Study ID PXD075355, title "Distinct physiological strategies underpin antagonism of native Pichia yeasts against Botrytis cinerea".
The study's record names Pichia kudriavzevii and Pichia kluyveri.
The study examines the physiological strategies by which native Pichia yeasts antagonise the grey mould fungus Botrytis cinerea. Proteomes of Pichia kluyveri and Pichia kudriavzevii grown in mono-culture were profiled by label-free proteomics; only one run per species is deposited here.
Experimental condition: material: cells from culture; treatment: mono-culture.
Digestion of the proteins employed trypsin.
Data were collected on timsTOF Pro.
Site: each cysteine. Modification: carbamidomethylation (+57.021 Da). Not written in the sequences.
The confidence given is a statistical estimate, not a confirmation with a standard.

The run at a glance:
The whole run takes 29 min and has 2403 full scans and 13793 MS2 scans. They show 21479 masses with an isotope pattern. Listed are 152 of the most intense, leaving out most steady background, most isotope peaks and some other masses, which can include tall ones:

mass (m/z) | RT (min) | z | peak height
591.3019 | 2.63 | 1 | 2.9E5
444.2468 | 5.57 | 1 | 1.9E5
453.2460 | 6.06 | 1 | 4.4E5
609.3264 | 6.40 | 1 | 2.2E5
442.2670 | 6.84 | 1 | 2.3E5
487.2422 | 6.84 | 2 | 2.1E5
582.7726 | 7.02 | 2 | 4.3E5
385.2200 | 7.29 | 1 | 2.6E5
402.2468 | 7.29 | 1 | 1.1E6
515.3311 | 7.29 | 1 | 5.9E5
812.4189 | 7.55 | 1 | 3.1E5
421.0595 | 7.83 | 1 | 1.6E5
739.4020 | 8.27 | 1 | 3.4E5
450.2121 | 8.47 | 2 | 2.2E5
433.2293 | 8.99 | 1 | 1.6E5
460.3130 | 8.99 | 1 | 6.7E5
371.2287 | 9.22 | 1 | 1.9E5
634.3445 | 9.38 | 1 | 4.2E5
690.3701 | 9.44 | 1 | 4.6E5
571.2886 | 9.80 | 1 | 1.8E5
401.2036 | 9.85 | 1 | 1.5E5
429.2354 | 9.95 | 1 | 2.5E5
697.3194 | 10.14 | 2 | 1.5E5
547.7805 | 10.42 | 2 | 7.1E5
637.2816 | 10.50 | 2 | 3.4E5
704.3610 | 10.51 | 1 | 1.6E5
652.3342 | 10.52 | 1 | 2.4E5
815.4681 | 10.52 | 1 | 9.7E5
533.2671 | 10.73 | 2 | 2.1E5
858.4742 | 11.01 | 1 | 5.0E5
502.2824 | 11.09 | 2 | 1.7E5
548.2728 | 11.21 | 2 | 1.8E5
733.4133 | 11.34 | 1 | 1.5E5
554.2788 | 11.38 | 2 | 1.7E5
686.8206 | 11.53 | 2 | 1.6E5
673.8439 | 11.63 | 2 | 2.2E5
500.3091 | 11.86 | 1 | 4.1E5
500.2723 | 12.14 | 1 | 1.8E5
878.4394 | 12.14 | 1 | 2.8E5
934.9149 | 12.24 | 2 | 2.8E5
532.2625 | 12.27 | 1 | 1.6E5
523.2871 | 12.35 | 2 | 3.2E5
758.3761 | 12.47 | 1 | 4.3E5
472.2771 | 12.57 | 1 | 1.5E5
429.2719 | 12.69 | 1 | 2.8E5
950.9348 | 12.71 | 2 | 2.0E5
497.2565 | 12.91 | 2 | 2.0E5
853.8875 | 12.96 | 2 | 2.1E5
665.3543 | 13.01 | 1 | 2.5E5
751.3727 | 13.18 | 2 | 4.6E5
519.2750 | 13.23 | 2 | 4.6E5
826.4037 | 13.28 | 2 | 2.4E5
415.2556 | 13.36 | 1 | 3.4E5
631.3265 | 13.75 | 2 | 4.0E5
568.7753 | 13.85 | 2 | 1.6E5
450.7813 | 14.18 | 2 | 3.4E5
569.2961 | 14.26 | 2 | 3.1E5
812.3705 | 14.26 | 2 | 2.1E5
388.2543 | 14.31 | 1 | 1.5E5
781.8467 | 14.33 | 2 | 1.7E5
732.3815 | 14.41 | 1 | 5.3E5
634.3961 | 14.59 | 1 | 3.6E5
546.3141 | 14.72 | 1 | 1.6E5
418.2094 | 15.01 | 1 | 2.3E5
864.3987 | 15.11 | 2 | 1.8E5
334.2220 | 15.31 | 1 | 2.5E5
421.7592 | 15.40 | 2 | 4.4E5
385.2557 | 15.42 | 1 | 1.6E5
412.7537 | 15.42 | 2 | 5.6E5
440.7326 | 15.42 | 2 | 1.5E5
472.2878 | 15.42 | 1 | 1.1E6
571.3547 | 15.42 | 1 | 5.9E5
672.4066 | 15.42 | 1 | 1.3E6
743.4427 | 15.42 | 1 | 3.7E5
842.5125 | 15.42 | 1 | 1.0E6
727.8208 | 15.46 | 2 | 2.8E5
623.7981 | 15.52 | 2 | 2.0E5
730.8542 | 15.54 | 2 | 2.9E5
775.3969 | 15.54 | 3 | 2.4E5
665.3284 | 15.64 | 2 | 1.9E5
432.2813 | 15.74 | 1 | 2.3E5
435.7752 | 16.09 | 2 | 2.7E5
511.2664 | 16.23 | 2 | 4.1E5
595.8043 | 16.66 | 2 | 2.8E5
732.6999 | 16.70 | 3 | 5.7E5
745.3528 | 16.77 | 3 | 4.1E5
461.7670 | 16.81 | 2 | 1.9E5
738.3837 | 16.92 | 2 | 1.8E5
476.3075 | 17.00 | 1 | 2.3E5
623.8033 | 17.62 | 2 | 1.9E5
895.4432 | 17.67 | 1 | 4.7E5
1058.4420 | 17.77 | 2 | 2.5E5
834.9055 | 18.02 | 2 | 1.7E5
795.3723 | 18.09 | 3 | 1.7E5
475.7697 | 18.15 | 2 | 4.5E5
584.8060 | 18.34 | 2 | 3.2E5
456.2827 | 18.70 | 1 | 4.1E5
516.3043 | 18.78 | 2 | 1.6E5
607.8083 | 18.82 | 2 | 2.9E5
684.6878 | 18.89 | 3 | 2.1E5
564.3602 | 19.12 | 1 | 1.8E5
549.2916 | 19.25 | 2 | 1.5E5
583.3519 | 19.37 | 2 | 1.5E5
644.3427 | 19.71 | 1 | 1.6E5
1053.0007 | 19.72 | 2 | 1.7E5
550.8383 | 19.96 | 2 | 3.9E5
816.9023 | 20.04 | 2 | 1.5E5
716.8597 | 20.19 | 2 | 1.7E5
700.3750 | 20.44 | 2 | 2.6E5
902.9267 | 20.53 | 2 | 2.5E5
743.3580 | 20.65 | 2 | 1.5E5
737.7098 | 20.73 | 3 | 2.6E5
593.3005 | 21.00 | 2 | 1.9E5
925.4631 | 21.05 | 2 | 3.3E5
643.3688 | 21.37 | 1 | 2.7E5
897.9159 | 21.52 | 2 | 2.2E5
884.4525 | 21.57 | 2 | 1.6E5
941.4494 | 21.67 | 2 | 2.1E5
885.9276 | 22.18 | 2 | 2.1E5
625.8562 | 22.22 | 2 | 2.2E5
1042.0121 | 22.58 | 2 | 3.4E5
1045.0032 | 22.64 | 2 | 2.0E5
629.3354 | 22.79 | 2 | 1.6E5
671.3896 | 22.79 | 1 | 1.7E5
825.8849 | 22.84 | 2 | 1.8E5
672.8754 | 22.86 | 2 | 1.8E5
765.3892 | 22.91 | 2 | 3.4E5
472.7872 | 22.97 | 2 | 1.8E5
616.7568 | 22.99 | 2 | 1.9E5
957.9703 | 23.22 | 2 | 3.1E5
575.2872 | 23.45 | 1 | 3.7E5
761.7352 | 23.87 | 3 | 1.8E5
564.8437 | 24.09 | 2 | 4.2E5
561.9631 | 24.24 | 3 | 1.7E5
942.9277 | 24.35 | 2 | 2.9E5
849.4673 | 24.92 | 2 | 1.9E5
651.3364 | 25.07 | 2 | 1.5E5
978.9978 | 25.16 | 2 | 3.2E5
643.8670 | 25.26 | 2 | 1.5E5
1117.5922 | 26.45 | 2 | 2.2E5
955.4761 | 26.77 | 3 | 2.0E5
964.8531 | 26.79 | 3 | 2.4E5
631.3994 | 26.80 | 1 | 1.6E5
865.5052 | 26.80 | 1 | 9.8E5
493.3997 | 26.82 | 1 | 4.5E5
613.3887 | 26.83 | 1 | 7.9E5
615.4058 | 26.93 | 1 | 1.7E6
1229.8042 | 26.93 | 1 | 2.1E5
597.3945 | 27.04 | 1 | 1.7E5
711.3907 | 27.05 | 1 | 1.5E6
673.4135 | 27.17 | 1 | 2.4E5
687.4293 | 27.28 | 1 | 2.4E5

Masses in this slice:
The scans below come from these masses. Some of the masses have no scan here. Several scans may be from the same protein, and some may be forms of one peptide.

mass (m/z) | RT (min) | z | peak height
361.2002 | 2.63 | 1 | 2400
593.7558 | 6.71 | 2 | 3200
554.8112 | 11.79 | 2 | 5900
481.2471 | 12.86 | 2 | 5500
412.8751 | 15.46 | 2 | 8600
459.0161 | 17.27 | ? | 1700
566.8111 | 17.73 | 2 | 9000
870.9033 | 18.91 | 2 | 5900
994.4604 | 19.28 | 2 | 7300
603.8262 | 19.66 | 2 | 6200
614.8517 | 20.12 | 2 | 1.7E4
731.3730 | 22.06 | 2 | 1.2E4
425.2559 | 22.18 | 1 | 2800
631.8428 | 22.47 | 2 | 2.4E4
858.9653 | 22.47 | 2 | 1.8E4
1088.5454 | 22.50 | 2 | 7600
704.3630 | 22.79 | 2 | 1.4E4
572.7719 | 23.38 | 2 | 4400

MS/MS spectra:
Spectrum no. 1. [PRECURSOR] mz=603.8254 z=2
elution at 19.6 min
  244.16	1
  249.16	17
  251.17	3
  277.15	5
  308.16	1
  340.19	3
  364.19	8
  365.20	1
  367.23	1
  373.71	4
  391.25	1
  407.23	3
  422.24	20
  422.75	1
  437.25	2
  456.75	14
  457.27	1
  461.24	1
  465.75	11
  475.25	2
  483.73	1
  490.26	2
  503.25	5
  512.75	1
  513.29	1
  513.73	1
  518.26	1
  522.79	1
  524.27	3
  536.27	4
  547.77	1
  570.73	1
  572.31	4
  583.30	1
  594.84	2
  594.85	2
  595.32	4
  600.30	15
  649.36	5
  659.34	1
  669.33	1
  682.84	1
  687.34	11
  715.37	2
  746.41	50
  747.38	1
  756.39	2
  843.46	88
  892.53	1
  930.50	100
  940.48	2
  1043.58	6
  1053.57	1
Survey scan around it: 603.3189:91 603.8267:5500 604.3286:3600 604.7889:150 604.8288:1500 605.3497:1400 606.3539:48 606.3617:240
Explained peaks: y2 = 244.16, y3 = 407.23, y4 = 536.27, y5 = 649.36, y6 = 746.41, y6++ = 373.71, y7 = 843.46, y7++ = 422.24, y8 = 930.50, y8++ = 465.75, y9 = 1043.58, b2 = 277.15, b3 = 364.19, b4 = 461.24, y4-H2O = 518.26, y6-NH3++ = 365.20, y8-H2O++ = 456.75, y9-H2O++ = 513.29, a2 = 249.16, precursor-NH3++ = 595.32, PLE internal = 340.19, PLEY internal = 503.25, PPLEY internal = 600.30
Best candidate: YLSPPLEYPK (0.99)
Source protein: Uncharacterized protein (CAS74_003416, A0A1Z8JL32)

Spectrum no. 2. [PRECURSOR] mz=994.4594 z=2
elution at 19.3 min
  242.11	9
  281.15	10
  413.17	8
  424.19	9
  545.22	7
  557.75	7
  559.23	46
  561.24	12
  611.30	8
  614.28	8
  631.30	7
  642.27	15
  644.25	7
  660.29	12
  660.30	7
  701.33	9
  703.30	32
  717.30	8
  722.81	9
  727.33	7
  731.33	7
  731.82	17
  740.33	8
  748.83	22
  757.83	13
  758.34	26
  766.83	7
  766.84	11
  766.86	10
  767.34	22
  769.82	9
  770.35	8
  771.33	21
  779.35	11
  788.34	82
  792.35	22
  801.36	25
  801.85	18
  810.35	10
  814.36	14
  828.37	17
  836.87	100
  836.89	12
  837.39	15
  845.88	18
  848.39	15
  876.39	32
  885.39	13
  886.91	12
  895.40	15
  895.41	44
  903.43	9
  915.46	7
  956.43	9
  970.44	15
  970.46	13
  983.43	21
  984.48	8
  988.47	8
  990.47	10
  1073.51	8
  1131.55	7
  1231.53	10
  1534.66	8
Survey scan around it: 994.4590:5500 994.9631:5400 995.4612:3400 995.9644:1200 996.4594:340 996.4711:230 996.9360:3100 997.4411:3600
Explained peaks: nothing assigned
Best candidate: no peptide assigned

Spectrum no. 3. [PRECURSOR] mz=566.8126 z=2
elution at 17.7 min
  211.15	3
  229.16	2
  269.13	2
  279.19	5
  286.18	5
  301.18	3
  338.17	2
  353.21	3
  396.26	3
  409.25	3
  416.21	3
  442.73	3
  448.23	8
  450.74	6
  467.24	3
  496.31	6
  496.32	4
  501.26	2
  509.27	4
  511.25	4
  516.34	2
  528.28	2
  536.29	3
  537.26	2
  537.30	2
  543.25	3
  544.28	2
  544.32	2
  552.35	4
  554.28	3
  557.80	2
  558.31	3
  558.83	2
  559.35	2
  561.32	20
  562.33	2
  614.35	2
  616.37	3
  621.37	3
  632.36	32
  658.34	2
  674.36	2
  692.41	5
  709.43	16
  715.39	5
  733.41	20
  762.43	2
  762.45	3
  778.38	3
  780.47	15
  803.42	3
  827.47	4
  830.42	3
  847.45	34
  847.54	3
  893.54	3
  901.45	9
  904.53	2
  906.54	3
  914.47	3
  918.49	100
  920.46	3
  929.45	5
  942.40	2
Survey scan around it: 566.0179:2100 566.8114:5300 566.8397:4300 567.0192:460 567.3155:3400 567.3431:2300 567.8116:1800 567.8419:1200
Explained peaks: y3 = 448.23, y4 = 561.32, y5 = 632.36, y6 = 733.41, y7 = 847.45, y8 = 918.49, b3 = 286.18, b5 = 501.26, y4-NH3 = 544.28, y6-H2O = 715.39, y7-NH3 = 830.42, y8-NH3 = 901.45, y8-H2O++ = 450.74, b6-H2O = 554.28, precursor-H2O++ = 557.80, precursor-NH3++ = 558.31
Best candidate: TLANTAICLR (0.99)
Source protein: Plasma membrane ATPase (BOH78_1086, A0A099P7H2)

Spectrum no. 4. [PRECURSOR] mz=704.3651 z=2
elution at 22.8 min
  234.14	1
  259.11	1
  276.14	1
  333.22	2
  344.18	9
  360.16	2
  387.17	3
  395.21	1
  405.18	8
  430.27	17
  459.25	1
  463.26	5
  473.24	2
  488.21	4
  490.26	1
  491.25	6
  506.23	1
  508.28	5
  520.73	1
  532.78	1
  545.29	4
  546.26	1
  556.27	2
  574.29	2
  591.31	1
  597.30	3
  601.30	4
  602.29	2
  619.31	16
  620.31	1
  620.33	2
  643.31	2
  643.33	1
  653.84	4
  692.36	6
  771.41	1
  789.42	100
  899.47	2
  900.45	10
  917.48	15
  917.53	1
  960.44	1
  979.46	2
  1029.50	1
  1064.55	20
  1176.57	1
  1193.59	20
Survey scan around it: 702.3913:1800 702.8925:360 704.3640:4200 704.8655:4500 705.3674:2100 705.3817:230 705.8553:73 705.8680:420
Explained peaks: y2 = 234.14, y3 = 333.22, y4 = 430.27, y5 = 545.29, y6 = 692.36, y7 = 789.42, y7++ = 395.21, y8 = 917.48, y8++ = 459.25, y9 = 1064.55, y9++ = 532.78, y10 = 1193.59, y10++ = 597.30, y11++ = 653.84, b3 = 344.18, b4 = 491.25, b5 = 619.31, y7-H2O = 771.41, y8-H2O = 899.47, y8-NH3 = 900.45, y10-NH3 = 1176.57, b4-H2O = 473.24, b5-H2O = 601.30, b8-H2O = 960.44, a4 = 463.26, FQ internal = 276.14, PFD internal = 360.16, EFQ-H2O internal = 387.17, EFQ internal = 405.18, QPFD internal = 488.21, PFDPVS internal = 643.31
Best candidate: TIEFQPFDPVSK (0.50) or TLEFQPFDPVSK (0.50)
Source protein: Plasma membrane ATPase (BOH78_1086, A0A099P7H2)

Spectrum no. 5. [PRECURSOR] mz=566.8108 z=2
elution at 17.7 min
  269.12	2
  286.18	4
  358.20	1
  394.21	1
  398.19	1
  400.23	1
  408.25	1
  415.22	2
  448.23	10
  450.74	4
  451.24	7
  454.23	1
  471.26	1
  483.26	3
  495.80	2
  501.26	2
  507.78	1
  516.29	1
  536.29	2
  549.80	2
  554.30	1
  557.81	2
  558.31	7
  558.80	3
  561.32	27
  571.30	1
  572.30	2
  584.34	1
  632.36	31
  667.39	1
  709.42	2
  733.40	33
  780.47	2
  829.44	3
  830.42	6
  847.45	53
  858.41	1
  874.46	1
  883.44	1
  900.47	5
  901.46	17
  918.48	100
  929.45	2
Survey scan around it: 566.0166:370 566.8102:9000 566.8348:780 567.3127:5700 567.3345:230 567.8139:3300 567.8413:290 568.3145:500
Same precursor as scan 3 and at about the same time. Shared peaks include that scan's b3, b5, y3, y4, y5, y6, y7 and y8.
Explained peaks: y3 = 448.23, y4 = 561.32, y5 = 632.36, y6 = 733.40, y7 = 847.45, y8 = 918.48, y9++ = 516.29, b3 = 286.18, b4 = 400.23, b5 = 501.26, b6 = 572.30, y6-H2O++ = 358.20, y7-H2O = 829.44, y7-NH3 = 830.42, y7-H2O++ = 415.22, y8-H2O = 900.47, y8-NH3 = 901.46, y8-H2O++ = 450.74, b5-H2O = 483.26, b6-H2O = 554.30, precursor-H2O++ = 557.81
Best candidate: TLANTAICLR (0.99)
Source protein: Plasma membrane ATPase (BOH78_1086, A0A099P7H2)

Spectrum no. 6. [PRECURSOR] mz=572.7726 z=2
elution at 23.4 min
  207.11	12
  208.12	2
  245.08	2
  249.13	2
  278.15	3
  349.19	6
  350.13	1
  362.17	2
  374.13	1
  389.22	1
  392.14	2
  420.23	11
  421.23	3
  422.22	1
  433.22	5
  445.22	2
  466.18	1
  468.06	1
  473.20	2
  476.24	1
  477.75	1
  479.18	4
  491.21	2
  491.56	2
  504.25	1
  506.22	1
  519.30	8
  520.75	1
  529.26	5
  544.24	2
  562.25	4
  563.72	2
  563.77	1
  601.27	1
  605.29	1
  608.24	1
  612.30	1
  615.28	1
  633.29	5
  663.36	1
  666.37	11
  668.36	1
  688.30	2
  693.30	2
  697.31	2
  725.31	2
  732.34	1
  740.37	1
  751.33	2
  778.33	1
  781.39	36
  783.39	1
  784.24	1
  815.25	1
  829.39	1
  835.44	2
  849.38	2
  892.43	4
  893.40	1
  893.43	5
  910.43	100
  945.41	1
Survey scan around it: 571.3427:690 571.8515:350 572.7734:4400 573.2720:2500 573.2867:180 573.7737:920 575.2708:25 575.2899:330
Explained peaks: y2 = 278.15, y3 = 349.19, y4 = 420.23, y5 = 519.30, y6 = 666.37, y7 = 781.39, y8 = 910.43, y9++ = 529.26, b4 = 479.18, y8-H2O = 892.43, y8-NH3 = 893.40, y9-NH3++ = 520.75, b5-H2O = 608.24, b7-H2O = 778.33, b8-H2O = 849.38, a2 = 207.11, precursor-H2O++ = 563.77, ED internal = 245.08, y8-H2O 13C = 893.43
Best candidate: SFEDFVAAMK (0.99)
Source protein: Plasma membrane ATPase (BOH78_1086, A0A099P7H2)

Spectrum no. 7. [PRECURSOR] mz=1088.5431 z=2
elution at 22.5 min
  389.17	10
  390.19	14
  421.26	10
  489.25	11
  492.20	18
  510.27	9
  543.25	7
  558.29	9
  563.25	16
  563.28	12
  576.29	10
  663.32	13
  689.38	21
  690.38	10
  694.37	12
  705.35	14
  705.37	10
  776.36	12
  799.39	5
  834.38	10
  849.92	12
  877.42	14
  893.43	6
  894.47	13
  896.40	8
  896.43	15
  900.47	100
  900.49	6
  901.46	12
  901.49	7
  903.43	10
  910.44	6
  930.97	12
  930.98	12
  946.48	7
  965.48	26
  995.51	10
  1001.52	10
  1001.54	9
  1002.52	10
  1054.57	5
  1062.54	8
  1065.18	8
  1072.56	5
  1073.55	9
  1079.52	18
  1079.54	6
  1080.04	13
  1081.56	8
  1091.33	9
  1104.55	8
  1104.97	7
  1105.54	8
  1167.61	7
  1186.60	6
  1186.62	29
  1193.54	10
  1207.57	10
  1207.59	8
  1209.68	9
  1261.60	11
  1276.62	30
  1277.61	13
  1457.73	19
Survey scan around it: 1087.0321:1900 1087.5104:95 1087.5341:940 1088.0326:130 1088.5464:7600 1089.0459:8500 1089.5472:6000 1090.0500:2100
Explained peaks: y3 = 421.26, y6 = 689.38, y8 = 900.47, y9 = 1001.52, y10 = 1072.56, y11 = 1186.60, y14 = 1457.73, y18++ = 930.97, b8 = 776.36, b9 = 877.42, b11 = 1104.55, b13 = 1276.62, precursor-H2O++ = 1079.54, precursor-NH3++ = 1080.04, y9 13C = 1002.52
Best candidate: DTVFQAGGTLNATPNPGNFVR (0.99)
Source protein: Uncharacterized protein (CAS74_003416, A0A1Z8JL32)

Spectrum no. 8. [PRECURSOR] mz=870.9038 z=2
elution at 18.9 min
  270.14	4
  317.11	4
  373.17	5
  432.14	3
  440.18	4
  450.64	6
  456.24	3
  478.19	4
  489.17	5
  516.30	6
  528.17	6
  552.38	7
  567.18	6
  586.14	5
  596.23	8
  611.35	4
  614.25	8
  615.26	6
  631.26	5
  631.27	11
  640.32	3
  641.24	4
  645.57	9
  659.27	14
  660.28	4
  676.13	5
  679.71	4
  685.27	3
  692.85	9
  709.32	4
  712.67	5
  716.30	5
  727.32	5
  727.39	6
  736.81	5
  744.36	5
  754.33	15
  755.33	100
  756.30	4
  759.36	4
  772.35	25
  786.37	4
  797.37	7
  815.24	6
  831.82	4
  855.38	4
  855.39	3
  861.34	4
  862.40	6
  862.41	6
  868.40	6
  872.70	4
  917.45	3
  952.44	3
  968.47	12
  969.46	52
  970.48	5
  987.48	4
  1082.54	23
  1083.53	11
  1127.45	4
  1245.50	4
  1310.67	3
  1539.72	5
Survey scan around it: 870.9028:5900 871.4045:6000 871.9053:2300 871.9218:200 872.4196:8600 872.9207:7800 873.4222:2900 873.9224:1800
Explained peaks: y7 = 755.33, y8 = 868.40, y9 = 969.46, y10 = 1082.54, y15 = 1539.72, b3 = 317.11, b4 = 432.14, b5 = 489.17, b7 = 659.27, b8 = 772.35, y9-NH3 = 952.44, b6-H2O = 528.17, b8-H2O = 754.33, b9-H2O = 855.38, b10-H2O = 968.47, a7 = 631.27, a8 = 744.36, precursor-NH3++ = 862.40
Best candidate: SNDDGGIITIGGYDESK (0.99)
Source protein: Aspartate protease (BOH78_5345, A0A1V2LEN1)

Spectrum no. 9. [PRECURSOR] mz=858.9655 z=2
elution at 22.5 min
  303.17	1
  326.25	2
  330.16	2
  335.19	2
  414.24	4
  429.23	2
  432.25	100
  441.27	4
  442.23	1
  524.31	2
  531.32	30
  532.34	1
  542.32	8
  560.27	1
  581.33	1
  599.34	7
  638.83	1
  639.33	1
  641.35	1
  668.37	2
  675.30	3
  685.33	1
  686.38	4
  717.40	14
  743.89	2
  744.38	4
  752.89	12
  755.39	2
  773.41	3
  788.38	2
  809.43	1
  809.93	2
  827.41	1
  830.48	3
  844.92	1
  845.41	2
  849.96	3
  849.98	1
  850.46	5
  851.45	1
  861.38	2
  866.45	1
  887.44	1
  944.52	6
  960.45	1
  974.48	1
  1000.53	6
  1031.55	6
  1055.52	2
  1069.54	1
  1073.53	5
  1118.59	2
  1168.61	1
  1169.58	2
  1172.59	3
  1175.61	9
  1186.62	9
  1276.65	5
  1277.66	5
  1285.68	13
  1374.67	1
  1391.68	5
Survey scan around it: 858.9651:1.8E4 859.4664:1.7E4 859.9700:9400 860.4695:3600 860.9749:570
Explained peaks: y3 = 335.19, y4 = 432.25, y5 = 531.32, y6 = 717.40, y7 = 830.48, y8 = 944.52, y9 = 1031.55, y10 = 1118.59, y11 = 1175.61, y12 = 1276.65, y12++ = 638.83, y13 = 1391.68, y14++ = 752.89, y15++ = 809.43, b3 = 326.25, b4 = 441.27, b5 = 542.32, b6 = 599.34, b7 = 686.38, b8 = 773.41, b9 = 887.44, b10 = 1000.53, b11 = 1186.62, b12 = 1285.68, y4-H2O = 414.24, y13-NH3 = 1374.67, y14-H2O++ = 743.89, y14-NH3++ = 744.38, b5-H2O = 524.31, b6-H2O = 581.33, b7-H2O = 668.37, b8-H2O = 755.39, b11-H2O = 1168.61, b11-NH3 = 1169.58, precursor-H2O++ = 849.96, precursor-NH3++ = 850.46, y12++ 13C = 639.33, y15++ 13C = 809.93, y12 13C = 1277.66
Best candidate: VILDTGSSNLWVPSTK (0.99)
Source protein: Aspartate protease (BOH78_5345, A0A1V2LEN1)

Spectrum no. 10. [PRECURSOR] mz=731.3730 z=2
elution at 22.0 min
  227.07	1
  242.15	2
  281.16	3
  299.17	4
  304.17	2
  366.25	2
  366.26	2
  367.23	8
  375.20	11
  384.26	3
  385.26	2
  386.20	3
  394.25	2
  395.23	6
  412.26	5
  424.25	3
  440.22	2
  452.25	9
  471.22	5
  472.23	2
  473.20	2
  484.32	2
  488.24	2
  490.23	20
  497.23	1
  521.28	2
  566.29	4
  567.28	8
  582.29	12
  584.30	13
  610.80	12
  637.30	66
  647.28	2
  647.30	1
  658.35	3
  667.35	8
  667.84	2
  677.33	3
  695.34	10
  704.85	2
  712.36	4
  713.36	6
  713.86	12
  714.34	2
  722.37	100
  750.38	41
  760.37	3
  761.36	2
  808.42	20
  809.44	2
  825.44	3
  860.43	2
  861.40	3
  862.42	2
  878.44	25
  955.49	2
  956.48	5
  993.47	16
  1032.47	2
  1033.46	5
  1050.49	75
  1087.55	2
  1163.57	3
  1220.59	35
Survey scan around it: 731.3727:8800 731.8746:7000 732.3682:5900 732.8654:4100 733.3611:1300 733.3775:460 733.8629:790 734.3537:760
Explained peaks: y2 = 304.17, y3 = 375.20, y4 = 490.23, y5 = 637.30, y6 = 750.38, y7 = 878.44, y8 = 993.47, y8++ = 497.23, y9 = 1050.49, y10 = 1163.57, y10++ = 582.29, y11 = 1220.59, y11++ = 610.80, y12++ = 667.35, b2 = 242.15, b3 = 299.17, b4 = 412.26, b6 = 584.30, b7 = 712.36, b8 = 825.44, b10 = 1087.55, y4-NH3 = 473.20, y7-H2O = 860.43, y7-NH3 = 861.40, y8-H2O++ = 488.24, y9-H2O = 1032.47, y9-NH3 = 1033.46, y12-H2O++ = 658.35, b3-H2O = 281.16, b4-H2O = 394.25, b4-NH3 = 395.23, b5-NH3 = 452.25, b6-H2O = 566.29, b6-NH3 = 567.28, b7-NH3 = 695.34, b8-NH3 = 808.42, b9-NH3 = 955.49, a4 = 384.26, precursor-H2O++ = 722.37
Best candidate: QLGLGDQIFDAER (0.99)
Source protein: Plasma membrane ATPase (BOH78_1086, A0A099P7H2)

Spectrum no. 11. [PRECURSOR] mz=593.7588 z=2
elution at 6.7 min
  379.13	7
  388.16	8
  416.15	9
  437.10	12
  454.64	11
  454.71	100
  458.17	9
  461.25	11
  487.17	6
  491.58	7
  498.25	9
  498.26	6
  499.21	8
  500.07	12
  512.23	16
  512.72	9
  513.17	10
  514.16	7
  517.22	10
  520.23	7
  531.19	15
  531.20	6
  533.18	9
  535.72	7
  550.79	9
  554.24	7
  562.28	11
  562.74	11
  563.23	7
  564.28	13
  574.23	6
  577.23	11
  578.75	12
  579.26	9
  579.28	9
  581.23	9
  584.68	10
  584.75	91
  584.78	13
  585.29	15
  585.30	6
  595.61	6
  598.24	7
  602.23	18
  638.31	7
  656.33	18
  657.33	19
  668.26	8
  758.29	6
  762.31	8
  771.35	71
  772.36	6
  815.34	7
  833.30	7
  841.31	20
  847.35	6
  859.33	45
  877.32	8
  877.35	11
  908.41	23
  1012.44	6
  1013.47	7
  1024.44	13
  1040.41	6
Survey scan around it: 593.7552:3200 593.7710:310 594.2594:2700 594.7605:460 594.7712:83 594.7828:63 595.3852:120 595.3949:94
Explained peaks: y4 = 498.25, y5 = 585.29, y6 = 656.33, y7 = 771.35, y8 = 908.41, y8++ = 454.71, y9++ = 512.23, b4 = 531.19, b5 = 602.23, b8 = 877.35, b9 = 1040.41, y6-H2O = 638.31, b4-H2O = 513.17, b7-H2O = 758.29, b8-H2O = 859.33, a3 = 388.16, a5 = 574.23, precursor-H2O++ = 584.75
Best candidate: YDHDASSTYK (0.99)
Source protein: Aspartate protease (BOH78_5345, A0A1V2LEN1)

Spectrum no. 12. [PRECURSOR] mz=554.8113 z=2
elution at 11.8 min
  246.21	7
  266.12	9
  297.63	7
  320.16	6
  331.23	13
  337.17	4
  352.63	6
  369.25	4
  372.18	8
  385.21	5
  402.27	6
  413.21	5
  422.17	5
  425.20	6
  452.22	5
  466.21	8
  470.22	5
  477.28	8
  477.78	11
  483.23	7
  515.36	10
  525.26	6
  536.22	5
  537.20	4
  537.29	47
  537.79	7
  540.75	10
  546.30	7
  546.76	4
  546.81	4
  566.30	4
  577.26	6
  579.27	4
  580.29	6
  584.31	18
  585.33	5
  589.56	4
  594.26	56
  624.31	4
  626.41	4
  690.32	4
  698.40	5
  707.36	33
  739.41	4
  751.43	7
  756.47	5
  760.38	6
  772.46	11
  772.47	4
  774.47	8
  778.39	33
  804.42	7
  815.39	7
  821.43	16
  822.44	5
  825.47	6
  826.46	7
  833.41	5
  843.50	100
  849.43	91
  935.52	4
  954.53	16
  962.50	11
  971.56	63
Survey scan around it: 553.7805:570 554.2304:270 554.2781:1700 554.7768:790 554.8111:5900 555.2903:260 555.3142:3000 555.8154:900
Explained peaks: y3 = 331.23, y4 = 402.27, y5 = 515.36, y7 = 772.46, y8 = 843.50, y9 = 971.56, b2 = 266.12, b3 = 337.17, b4 = 466.21, b5 = 594.26, b5++ = 297.63, b6 = 707.36, b7 = 778.39, b8 = 849.43, b9 = 962.50, y8-H2O = 825.47, y8-NH3 = 826.46, y9-NH3 = 954.53, y9-H2O++ = 477.28, b6-NH3 = 690.32, b7-H2O = 760.38, a8 = 821.43, precursor-NH3++ = 546.30, IAAL internal = 369.25
Best candidate: HQAEQIAALK (0.99)
Source protein: ATPase inhibitor, mitochondrial (C5L36_0D05700, A0A2U9R8U0)

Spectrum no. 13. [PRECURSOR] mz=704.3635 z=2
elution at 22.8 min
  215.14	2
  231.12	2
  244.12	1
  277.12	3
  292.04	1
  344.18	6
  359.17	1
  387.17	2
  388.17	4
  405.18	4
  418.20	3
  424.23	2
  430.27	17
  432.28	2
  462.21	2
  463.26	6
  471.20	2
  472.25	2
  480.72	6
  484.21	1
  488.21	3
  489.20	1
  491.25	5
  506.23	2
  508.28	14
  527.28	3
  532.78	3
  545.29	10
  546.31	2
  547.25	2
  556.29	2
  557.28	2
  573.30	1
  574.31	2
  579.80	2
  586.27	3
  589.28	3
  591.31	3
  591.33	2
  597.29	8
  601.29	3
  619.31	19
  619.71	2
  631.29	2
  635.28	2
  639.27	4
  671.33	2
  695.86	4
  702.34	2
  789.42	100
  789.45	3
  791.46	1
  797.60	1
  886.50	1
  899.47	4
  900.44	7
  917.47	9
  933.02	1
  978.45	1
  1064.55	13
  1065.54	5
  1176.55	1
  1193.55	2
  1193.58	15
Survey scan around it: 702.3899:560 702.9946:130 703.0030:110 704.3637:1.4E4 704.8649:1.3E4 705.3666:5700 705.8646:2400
Explained peaks: y4 = 430.27, y5 = 545.29, y7 = 789.42, y8 = 917.47, y9 = 1064.55, y9++ = 532.78, y10 = 1193.58, y10++ = 597.29, b2 = 215.14, b3 = 344.18, b4 = 491.25, b5 = 619.31, b8 = 978.45, y5-H2O = 527.28, y8-H2O = 899.47, y8-NH3 = 900.44, y10-NH3 = 1176.55, b5-H2O = 601.29, a4 = 463.26, precursor-NH3++ = 695.86, EF internal = 277.12, EFQ-H2O internal = 387.17, EFQ internal = 405.18, QPFD internal = 488.21
Best candidate: TIEFQPFDPVSK (0.50) or TLEFQPFDPVSK (0.50)
Source protein: Plasma membrane ATPase (BOH78_1086, A0A099P7H2)

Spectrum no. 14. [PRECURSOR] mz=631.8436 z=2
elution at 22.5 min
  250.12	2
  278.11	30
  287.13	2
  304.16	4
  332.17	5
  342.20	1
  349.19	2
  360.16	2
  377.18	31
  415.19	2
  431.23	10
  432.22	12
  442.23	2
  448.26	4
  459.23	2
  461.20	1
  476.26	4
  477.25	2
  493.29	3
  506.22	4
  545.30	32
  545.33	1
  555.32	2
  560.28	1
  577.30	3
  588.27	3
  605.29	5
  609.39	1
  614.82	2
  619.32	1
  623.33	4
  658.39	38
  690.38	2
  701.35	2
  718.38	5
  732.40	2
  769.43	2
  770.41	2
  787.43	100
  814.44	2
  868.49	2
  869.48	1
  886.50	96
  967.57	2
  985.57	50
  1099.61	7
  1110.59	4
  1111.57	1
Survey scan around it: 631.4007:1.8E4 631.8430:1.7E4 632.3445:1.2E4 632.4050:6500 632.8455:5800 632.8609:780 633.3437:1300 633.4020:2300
Explained peaks: y2 = 304.16, y3 = 432.22, y4 = 545.30, y5 = 658.39, y6 = 787.43, y7 = 886.50, y8 = 985.57, y8++ = 493.29, y9 = 1099.61, b2 = 278.11, b3 = 377.18, b4 = 476.26, b5 = 605.29, b6 = 718.38, y2-NH3 = 287.13, y3-NH3 = 415.19, y6-H2O = 769.43, y6-NH3 = 770.41, y7-H2O = 868.49, y7-NH3 = 869.48, b3-NH3 = 360.16, b4-NH3 = 459.23, b5-NH3 = 588.27, b6-NH3 = 701.35, b7-NH3 = 814.44, a2 = 250.12, a3 = 349.19, a4 = 448.26, a5 = 577.30, a6 = 690.38, precursor-NH3++ = 623.33, NVVE internal = 442.23
Best candidate: YNVVEILQER (0.99)
Source protein: Plasma membrane ATPase (BOH78_1086, A0A099P7H2)

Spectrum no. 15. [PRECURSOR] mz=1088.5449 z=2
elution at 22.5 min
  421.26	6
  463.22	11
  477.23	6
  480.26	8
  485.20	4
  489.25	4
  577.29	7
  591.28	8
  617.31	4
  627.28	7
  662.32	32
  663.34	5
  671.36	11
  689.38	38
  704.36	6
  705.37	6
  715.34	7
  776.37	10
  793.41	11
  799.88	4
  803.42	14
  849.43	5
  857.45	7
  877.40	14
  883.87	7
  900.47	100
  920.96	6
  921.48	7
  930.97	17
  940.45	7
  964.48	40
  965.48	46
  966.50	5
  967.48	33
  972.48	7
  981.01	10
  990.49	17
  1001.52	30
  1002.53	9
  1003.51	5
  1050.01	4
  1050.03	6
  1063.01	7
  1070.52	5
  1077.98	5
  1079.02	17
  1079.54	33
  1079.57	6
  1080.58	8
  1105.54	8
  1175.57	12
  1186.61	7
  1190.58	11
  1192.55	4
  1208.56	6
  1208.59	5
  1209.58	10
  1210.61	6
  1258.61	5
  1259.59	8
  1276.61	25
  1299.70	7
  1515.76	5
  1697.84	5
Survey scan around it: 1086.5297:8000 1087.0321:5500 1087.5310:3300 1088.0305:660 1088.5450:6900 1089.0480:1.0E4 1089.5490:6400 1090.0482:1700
The same precursor as scan 7 and at about the same time. The peaks in common include scan 7's b9, b13, y3, y6, y8, y9, y11 and y18++.
Explained peaks: y3 = 421.26, y6 = 689.38, y7 = 803.42, y8 = 900.47, y9 = 1001.52, y11 = 1186.61, y12 = 1299.70, y16++ = 793.41, y17++ = 857.45, y18++ = 930.97, b4 = 463.22, b5 = 591.28, b6 = 662.32, b8 = 776.37, b9 = 877.40, b10 = 990.49, b12 = 1175.57, b13 = 1276.61, b10-H2O = 972.48, b13-H2O = 1258.61, b13-NH3 = 1259.59, precursor-H2O++ = 1079.54
Best candidate: DTVFQAGGTLNATPNPGNFVR (0.99)
Source protein: Uncharacterized protein (CAS74_003416, A0A1Z8JL32)

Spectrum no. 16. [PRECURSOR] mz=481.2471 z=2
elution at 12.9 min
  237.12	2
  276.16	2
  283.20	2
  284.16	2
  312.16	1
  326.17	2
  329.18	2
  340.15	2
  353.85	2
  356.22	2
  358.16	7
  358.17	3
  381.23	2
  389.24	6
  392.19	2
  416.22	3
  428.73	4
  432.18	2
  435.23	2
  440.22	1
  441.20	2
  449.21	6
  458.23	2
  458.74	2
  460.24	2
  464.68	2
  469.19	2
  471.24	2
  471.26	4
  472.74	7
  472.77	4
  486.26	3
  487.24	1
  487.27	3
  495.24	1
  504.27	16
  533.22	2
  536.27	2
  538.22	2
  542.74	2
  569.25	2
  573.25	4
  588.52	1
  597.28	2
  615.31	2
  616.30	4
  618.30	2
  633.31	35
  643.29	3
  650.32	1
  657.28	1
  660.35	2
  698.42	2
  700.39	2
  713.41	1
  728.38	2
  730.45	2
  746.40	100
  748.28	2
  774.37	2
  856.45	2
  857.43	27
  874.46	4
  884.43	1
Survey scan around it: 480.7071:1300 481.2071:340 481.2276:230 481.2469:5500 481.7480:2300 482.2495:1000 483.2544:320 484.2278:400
Explained peaks: y2 = 276.16, y3 = 389.24, y4 = 504.27, y5 = 633.31, y6 = 746.40, y7 = 874.46, b3 = 329.18, b4 = 458.23, b5 = 573.25, y4-H2O = 486.26, y4-NH3 = 487.24, y5-H2O = 615.31, y6-H2O = 728.38, y7-H2O = 856.45, y7-NH3 = 857.43, y7-H2O++ = 428.73, b3-NH3 = 312.16, b4-H2O = 440.22, b4-NH3 = 441.20, LED internal = 358.16
Best candidate: SQLEDLEK (0.99)
Source protein: ATPase inhibitor, mitochondrial (C5L36_0D05700, A0A2U9R8U0)

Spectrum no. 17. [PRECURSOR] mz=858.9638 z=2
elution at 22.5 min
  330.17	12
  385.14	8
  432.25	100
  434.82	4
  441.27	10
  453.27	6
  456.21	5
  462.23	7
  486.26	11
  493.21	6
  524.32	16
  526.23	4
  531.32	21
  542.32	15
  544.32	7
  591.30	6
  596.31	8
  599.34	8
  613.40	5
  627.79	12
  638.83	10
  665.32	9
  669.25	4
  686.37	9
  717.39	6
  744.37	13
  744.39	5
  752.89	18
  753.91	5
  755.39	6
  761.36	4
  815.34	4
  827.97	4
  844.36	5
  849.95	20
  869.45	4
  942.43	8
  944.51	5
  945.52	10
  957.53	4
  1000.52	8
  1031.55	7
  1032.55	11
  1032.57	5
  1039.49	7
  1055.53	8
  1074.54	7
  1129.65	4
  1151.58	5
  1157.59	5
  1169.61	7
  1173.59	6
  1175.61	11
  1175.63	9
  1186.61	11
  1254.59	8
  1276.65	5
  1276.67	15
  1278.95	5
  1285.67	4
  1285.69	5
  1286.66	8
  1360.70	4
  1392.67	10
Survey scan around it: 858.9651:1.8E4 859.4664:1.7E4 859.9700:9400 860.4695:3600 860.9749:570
The same precursor as scan 9 and at about the same time. Shared peaks include scan 9's y5, y6, y8, y9, y11, y12, y12++ and y14++.
Explained peaks: y4 = 432.25, y5 = 531.32, y6 = 717.39, y8 = 944.51, y9 = 1031.55, y11 = 1175.61, y12 = 1276.65, y12++ = 638.83, y14++ = 752.89, b4 = 441.27, b5 = 542.32, b6 = 599.34, b7 = 686.37, b10 = 1000.52, b11 = 1186.61, b12 = 1285.69, y11-H2O = 1157.59, y14-NH3++ = 744.37, b8-H2O = 755.39, b9-H2O = 869.45, precursor-H2O++ = 849.95, LDT internal = 330.17
Best candidate: VILDTGSSNLWVPSTK (0.99)
Source protein: Aspartate protease (BOH78_5345, A0A1V2LEN1)

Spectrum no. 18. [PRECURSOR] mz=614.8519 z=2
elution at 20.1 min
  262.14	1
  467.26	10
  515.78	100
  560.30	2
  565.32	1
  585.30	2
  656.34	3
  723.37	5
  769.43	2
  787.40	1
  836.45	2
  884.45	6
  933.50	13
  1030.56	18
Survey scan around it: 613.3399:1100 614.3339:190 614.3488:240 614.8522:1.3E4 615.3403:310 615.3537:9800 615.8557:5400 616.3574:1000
Explained peaks: y2 = 262.14, y5 = 560.30, y6 = 723.37, y7 = 836.45, y8 = 933.50, y8++ = 467.26, y9 = 1030.56, y9++ = 515.78, PPIYN internal = 585.30, PPIYNA internal = 656.34
Best candidate: VVPPIYNAIDK (0.99)
Source protein: Aspartate protease (BOH78_5345, A0A1V2LEN1)

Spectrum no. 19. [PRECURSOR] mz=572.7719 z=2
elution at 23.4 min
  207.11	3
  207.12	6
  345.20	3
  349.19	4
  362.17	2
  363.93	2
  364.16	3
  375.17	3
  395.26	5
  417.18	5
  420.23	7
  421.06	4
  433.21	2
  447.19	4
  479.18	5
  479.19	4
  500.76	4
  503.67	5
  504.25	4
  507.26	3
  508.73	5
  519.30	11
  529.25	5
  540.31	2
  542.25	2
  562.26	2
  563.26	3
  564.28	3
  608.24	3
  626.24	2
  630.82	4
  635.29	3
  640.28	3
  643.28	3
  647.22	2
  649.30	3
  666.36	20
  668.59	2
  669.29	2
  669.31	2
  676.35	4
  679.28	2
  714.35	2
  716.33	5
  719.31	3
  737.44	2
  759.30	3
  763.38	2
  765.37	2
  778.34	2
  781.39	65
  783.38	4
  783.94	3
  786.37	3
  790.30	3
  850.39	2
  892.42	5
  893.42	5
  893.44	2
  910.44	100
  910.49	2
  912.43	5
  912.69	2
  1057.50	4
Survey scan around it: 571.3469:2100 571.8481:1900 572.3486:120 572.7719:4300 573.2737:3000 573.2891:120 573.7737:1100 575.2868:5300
Same precursor as scan 6 and at about the same time. Shared peaks include that scan's b4, y3, y4, y5, y6, y7, y8 and y9++.
Explained peaks: y3 = 349.19, y4 = 420.23, y5 = 519.30, y6 = 666.36, y7 = 781.39, y8 = 910.44, y9 = 1057.50, y9++ = 529.25, b4 = 479.18, b5 = 626.24, y7-H2O = 763.38, y8-H2O = 892.42, y8-NH3 = 893.42, b5-H2O = 608.24, b7-H2O = 778.34, a2 = 207.11, DFV internal = 362.17, DFVA internal = 433.21
Best candidate: SFEDFVAAMK (0.99)
Source protein: Plasma membrane ATPase (BOH78_1086, A0A099P7H2)

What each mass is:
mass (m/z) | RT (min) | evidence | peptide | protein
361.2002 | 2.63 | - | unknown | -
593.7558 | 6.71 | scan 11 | YDHDASSTYK | Aspartate protease (A0A1V2LEN1)
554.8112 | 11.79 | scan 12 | HQAEQIAALK | ATPase inhibitor, mitochondrial (A0A2U9R8U0)
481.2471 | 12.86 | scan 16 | SQLEDLEK | ATPase inhibitor, mitochondrial (A0A2U9R8U0)
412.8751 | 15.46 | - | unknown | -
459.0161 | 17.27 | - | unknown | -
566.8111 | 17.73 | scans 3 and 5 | TLANTAICLR | Plasma membrane ATPase (A0A099P7H2)
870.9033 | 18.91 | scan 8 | SNDDGGIITIGGYDESK | Aspartate protease (A0A1V2LEN1)
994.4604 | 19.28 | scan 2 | unknown | -
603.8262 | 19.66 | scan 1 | YLSPPLEYPK | Uncharacterized protein (A0A1Z8JL32)
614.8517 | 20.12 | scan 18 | VVPPIYNAIDK | Aspartate protease (A0A1V2LEN1)
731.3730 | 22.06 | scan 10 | QLGLGDQIFDAER | Plasma membrane ATPase (A0A099P7H2)
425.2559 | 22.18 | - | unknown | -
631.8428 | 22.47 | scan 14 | YNVVEILQER | Plasma membrane ATPase (A0A099P7H2)
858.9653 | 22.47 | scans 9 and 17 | VILDTGSSNLWVPSTK | Aspartate protease (A0A1V2LEN1)
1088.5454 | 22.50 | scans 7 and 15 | DTVFQAGGTLNATPNPGNFVR | Uncharacterized protein (A0A1Z8JL32)
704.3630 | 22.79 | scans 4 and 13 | TIEFQPFDPVSK (I or L uncertain) | Plasma membrane ATPase (A0A099P7H2)
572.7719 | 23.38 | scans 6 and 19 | SFEDFVAAMK | Plasma membrane ATPase (A0A099P7H2)

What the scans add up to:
- Scans 1, 7 and 15: 2 peptides of Uncharacterized protein (CAS74_003416, A0A1Z8JL32). These scans cover residues 92-122 of its 747 residues.
- Scans 3, 4, 5, 6, 10, 13, 14 and 19: 5 peptides of Plasma membrane ATPase (BOH78_1086, A0A099P7H2). These scans cover residues 166-175, 436-447, 562-574, 607-616 and 890-899 of its 909 residues.
- Scans 8, 9, 11, 17 and 18: 4 peptides of Aspartate protease (BOH78_5345, A0A1V2LEN1). These scans cover residues 400-415, 427-436, 504-514 and 532-548 of its 699 residues.
- Scans 12 and 16: 2 peptides of ATPase inhibitor, mitochondrial (C5L36_0D05700, A0A2U9R8U0). These scans cover residues 137-146 and 154-161 of its 165 residues.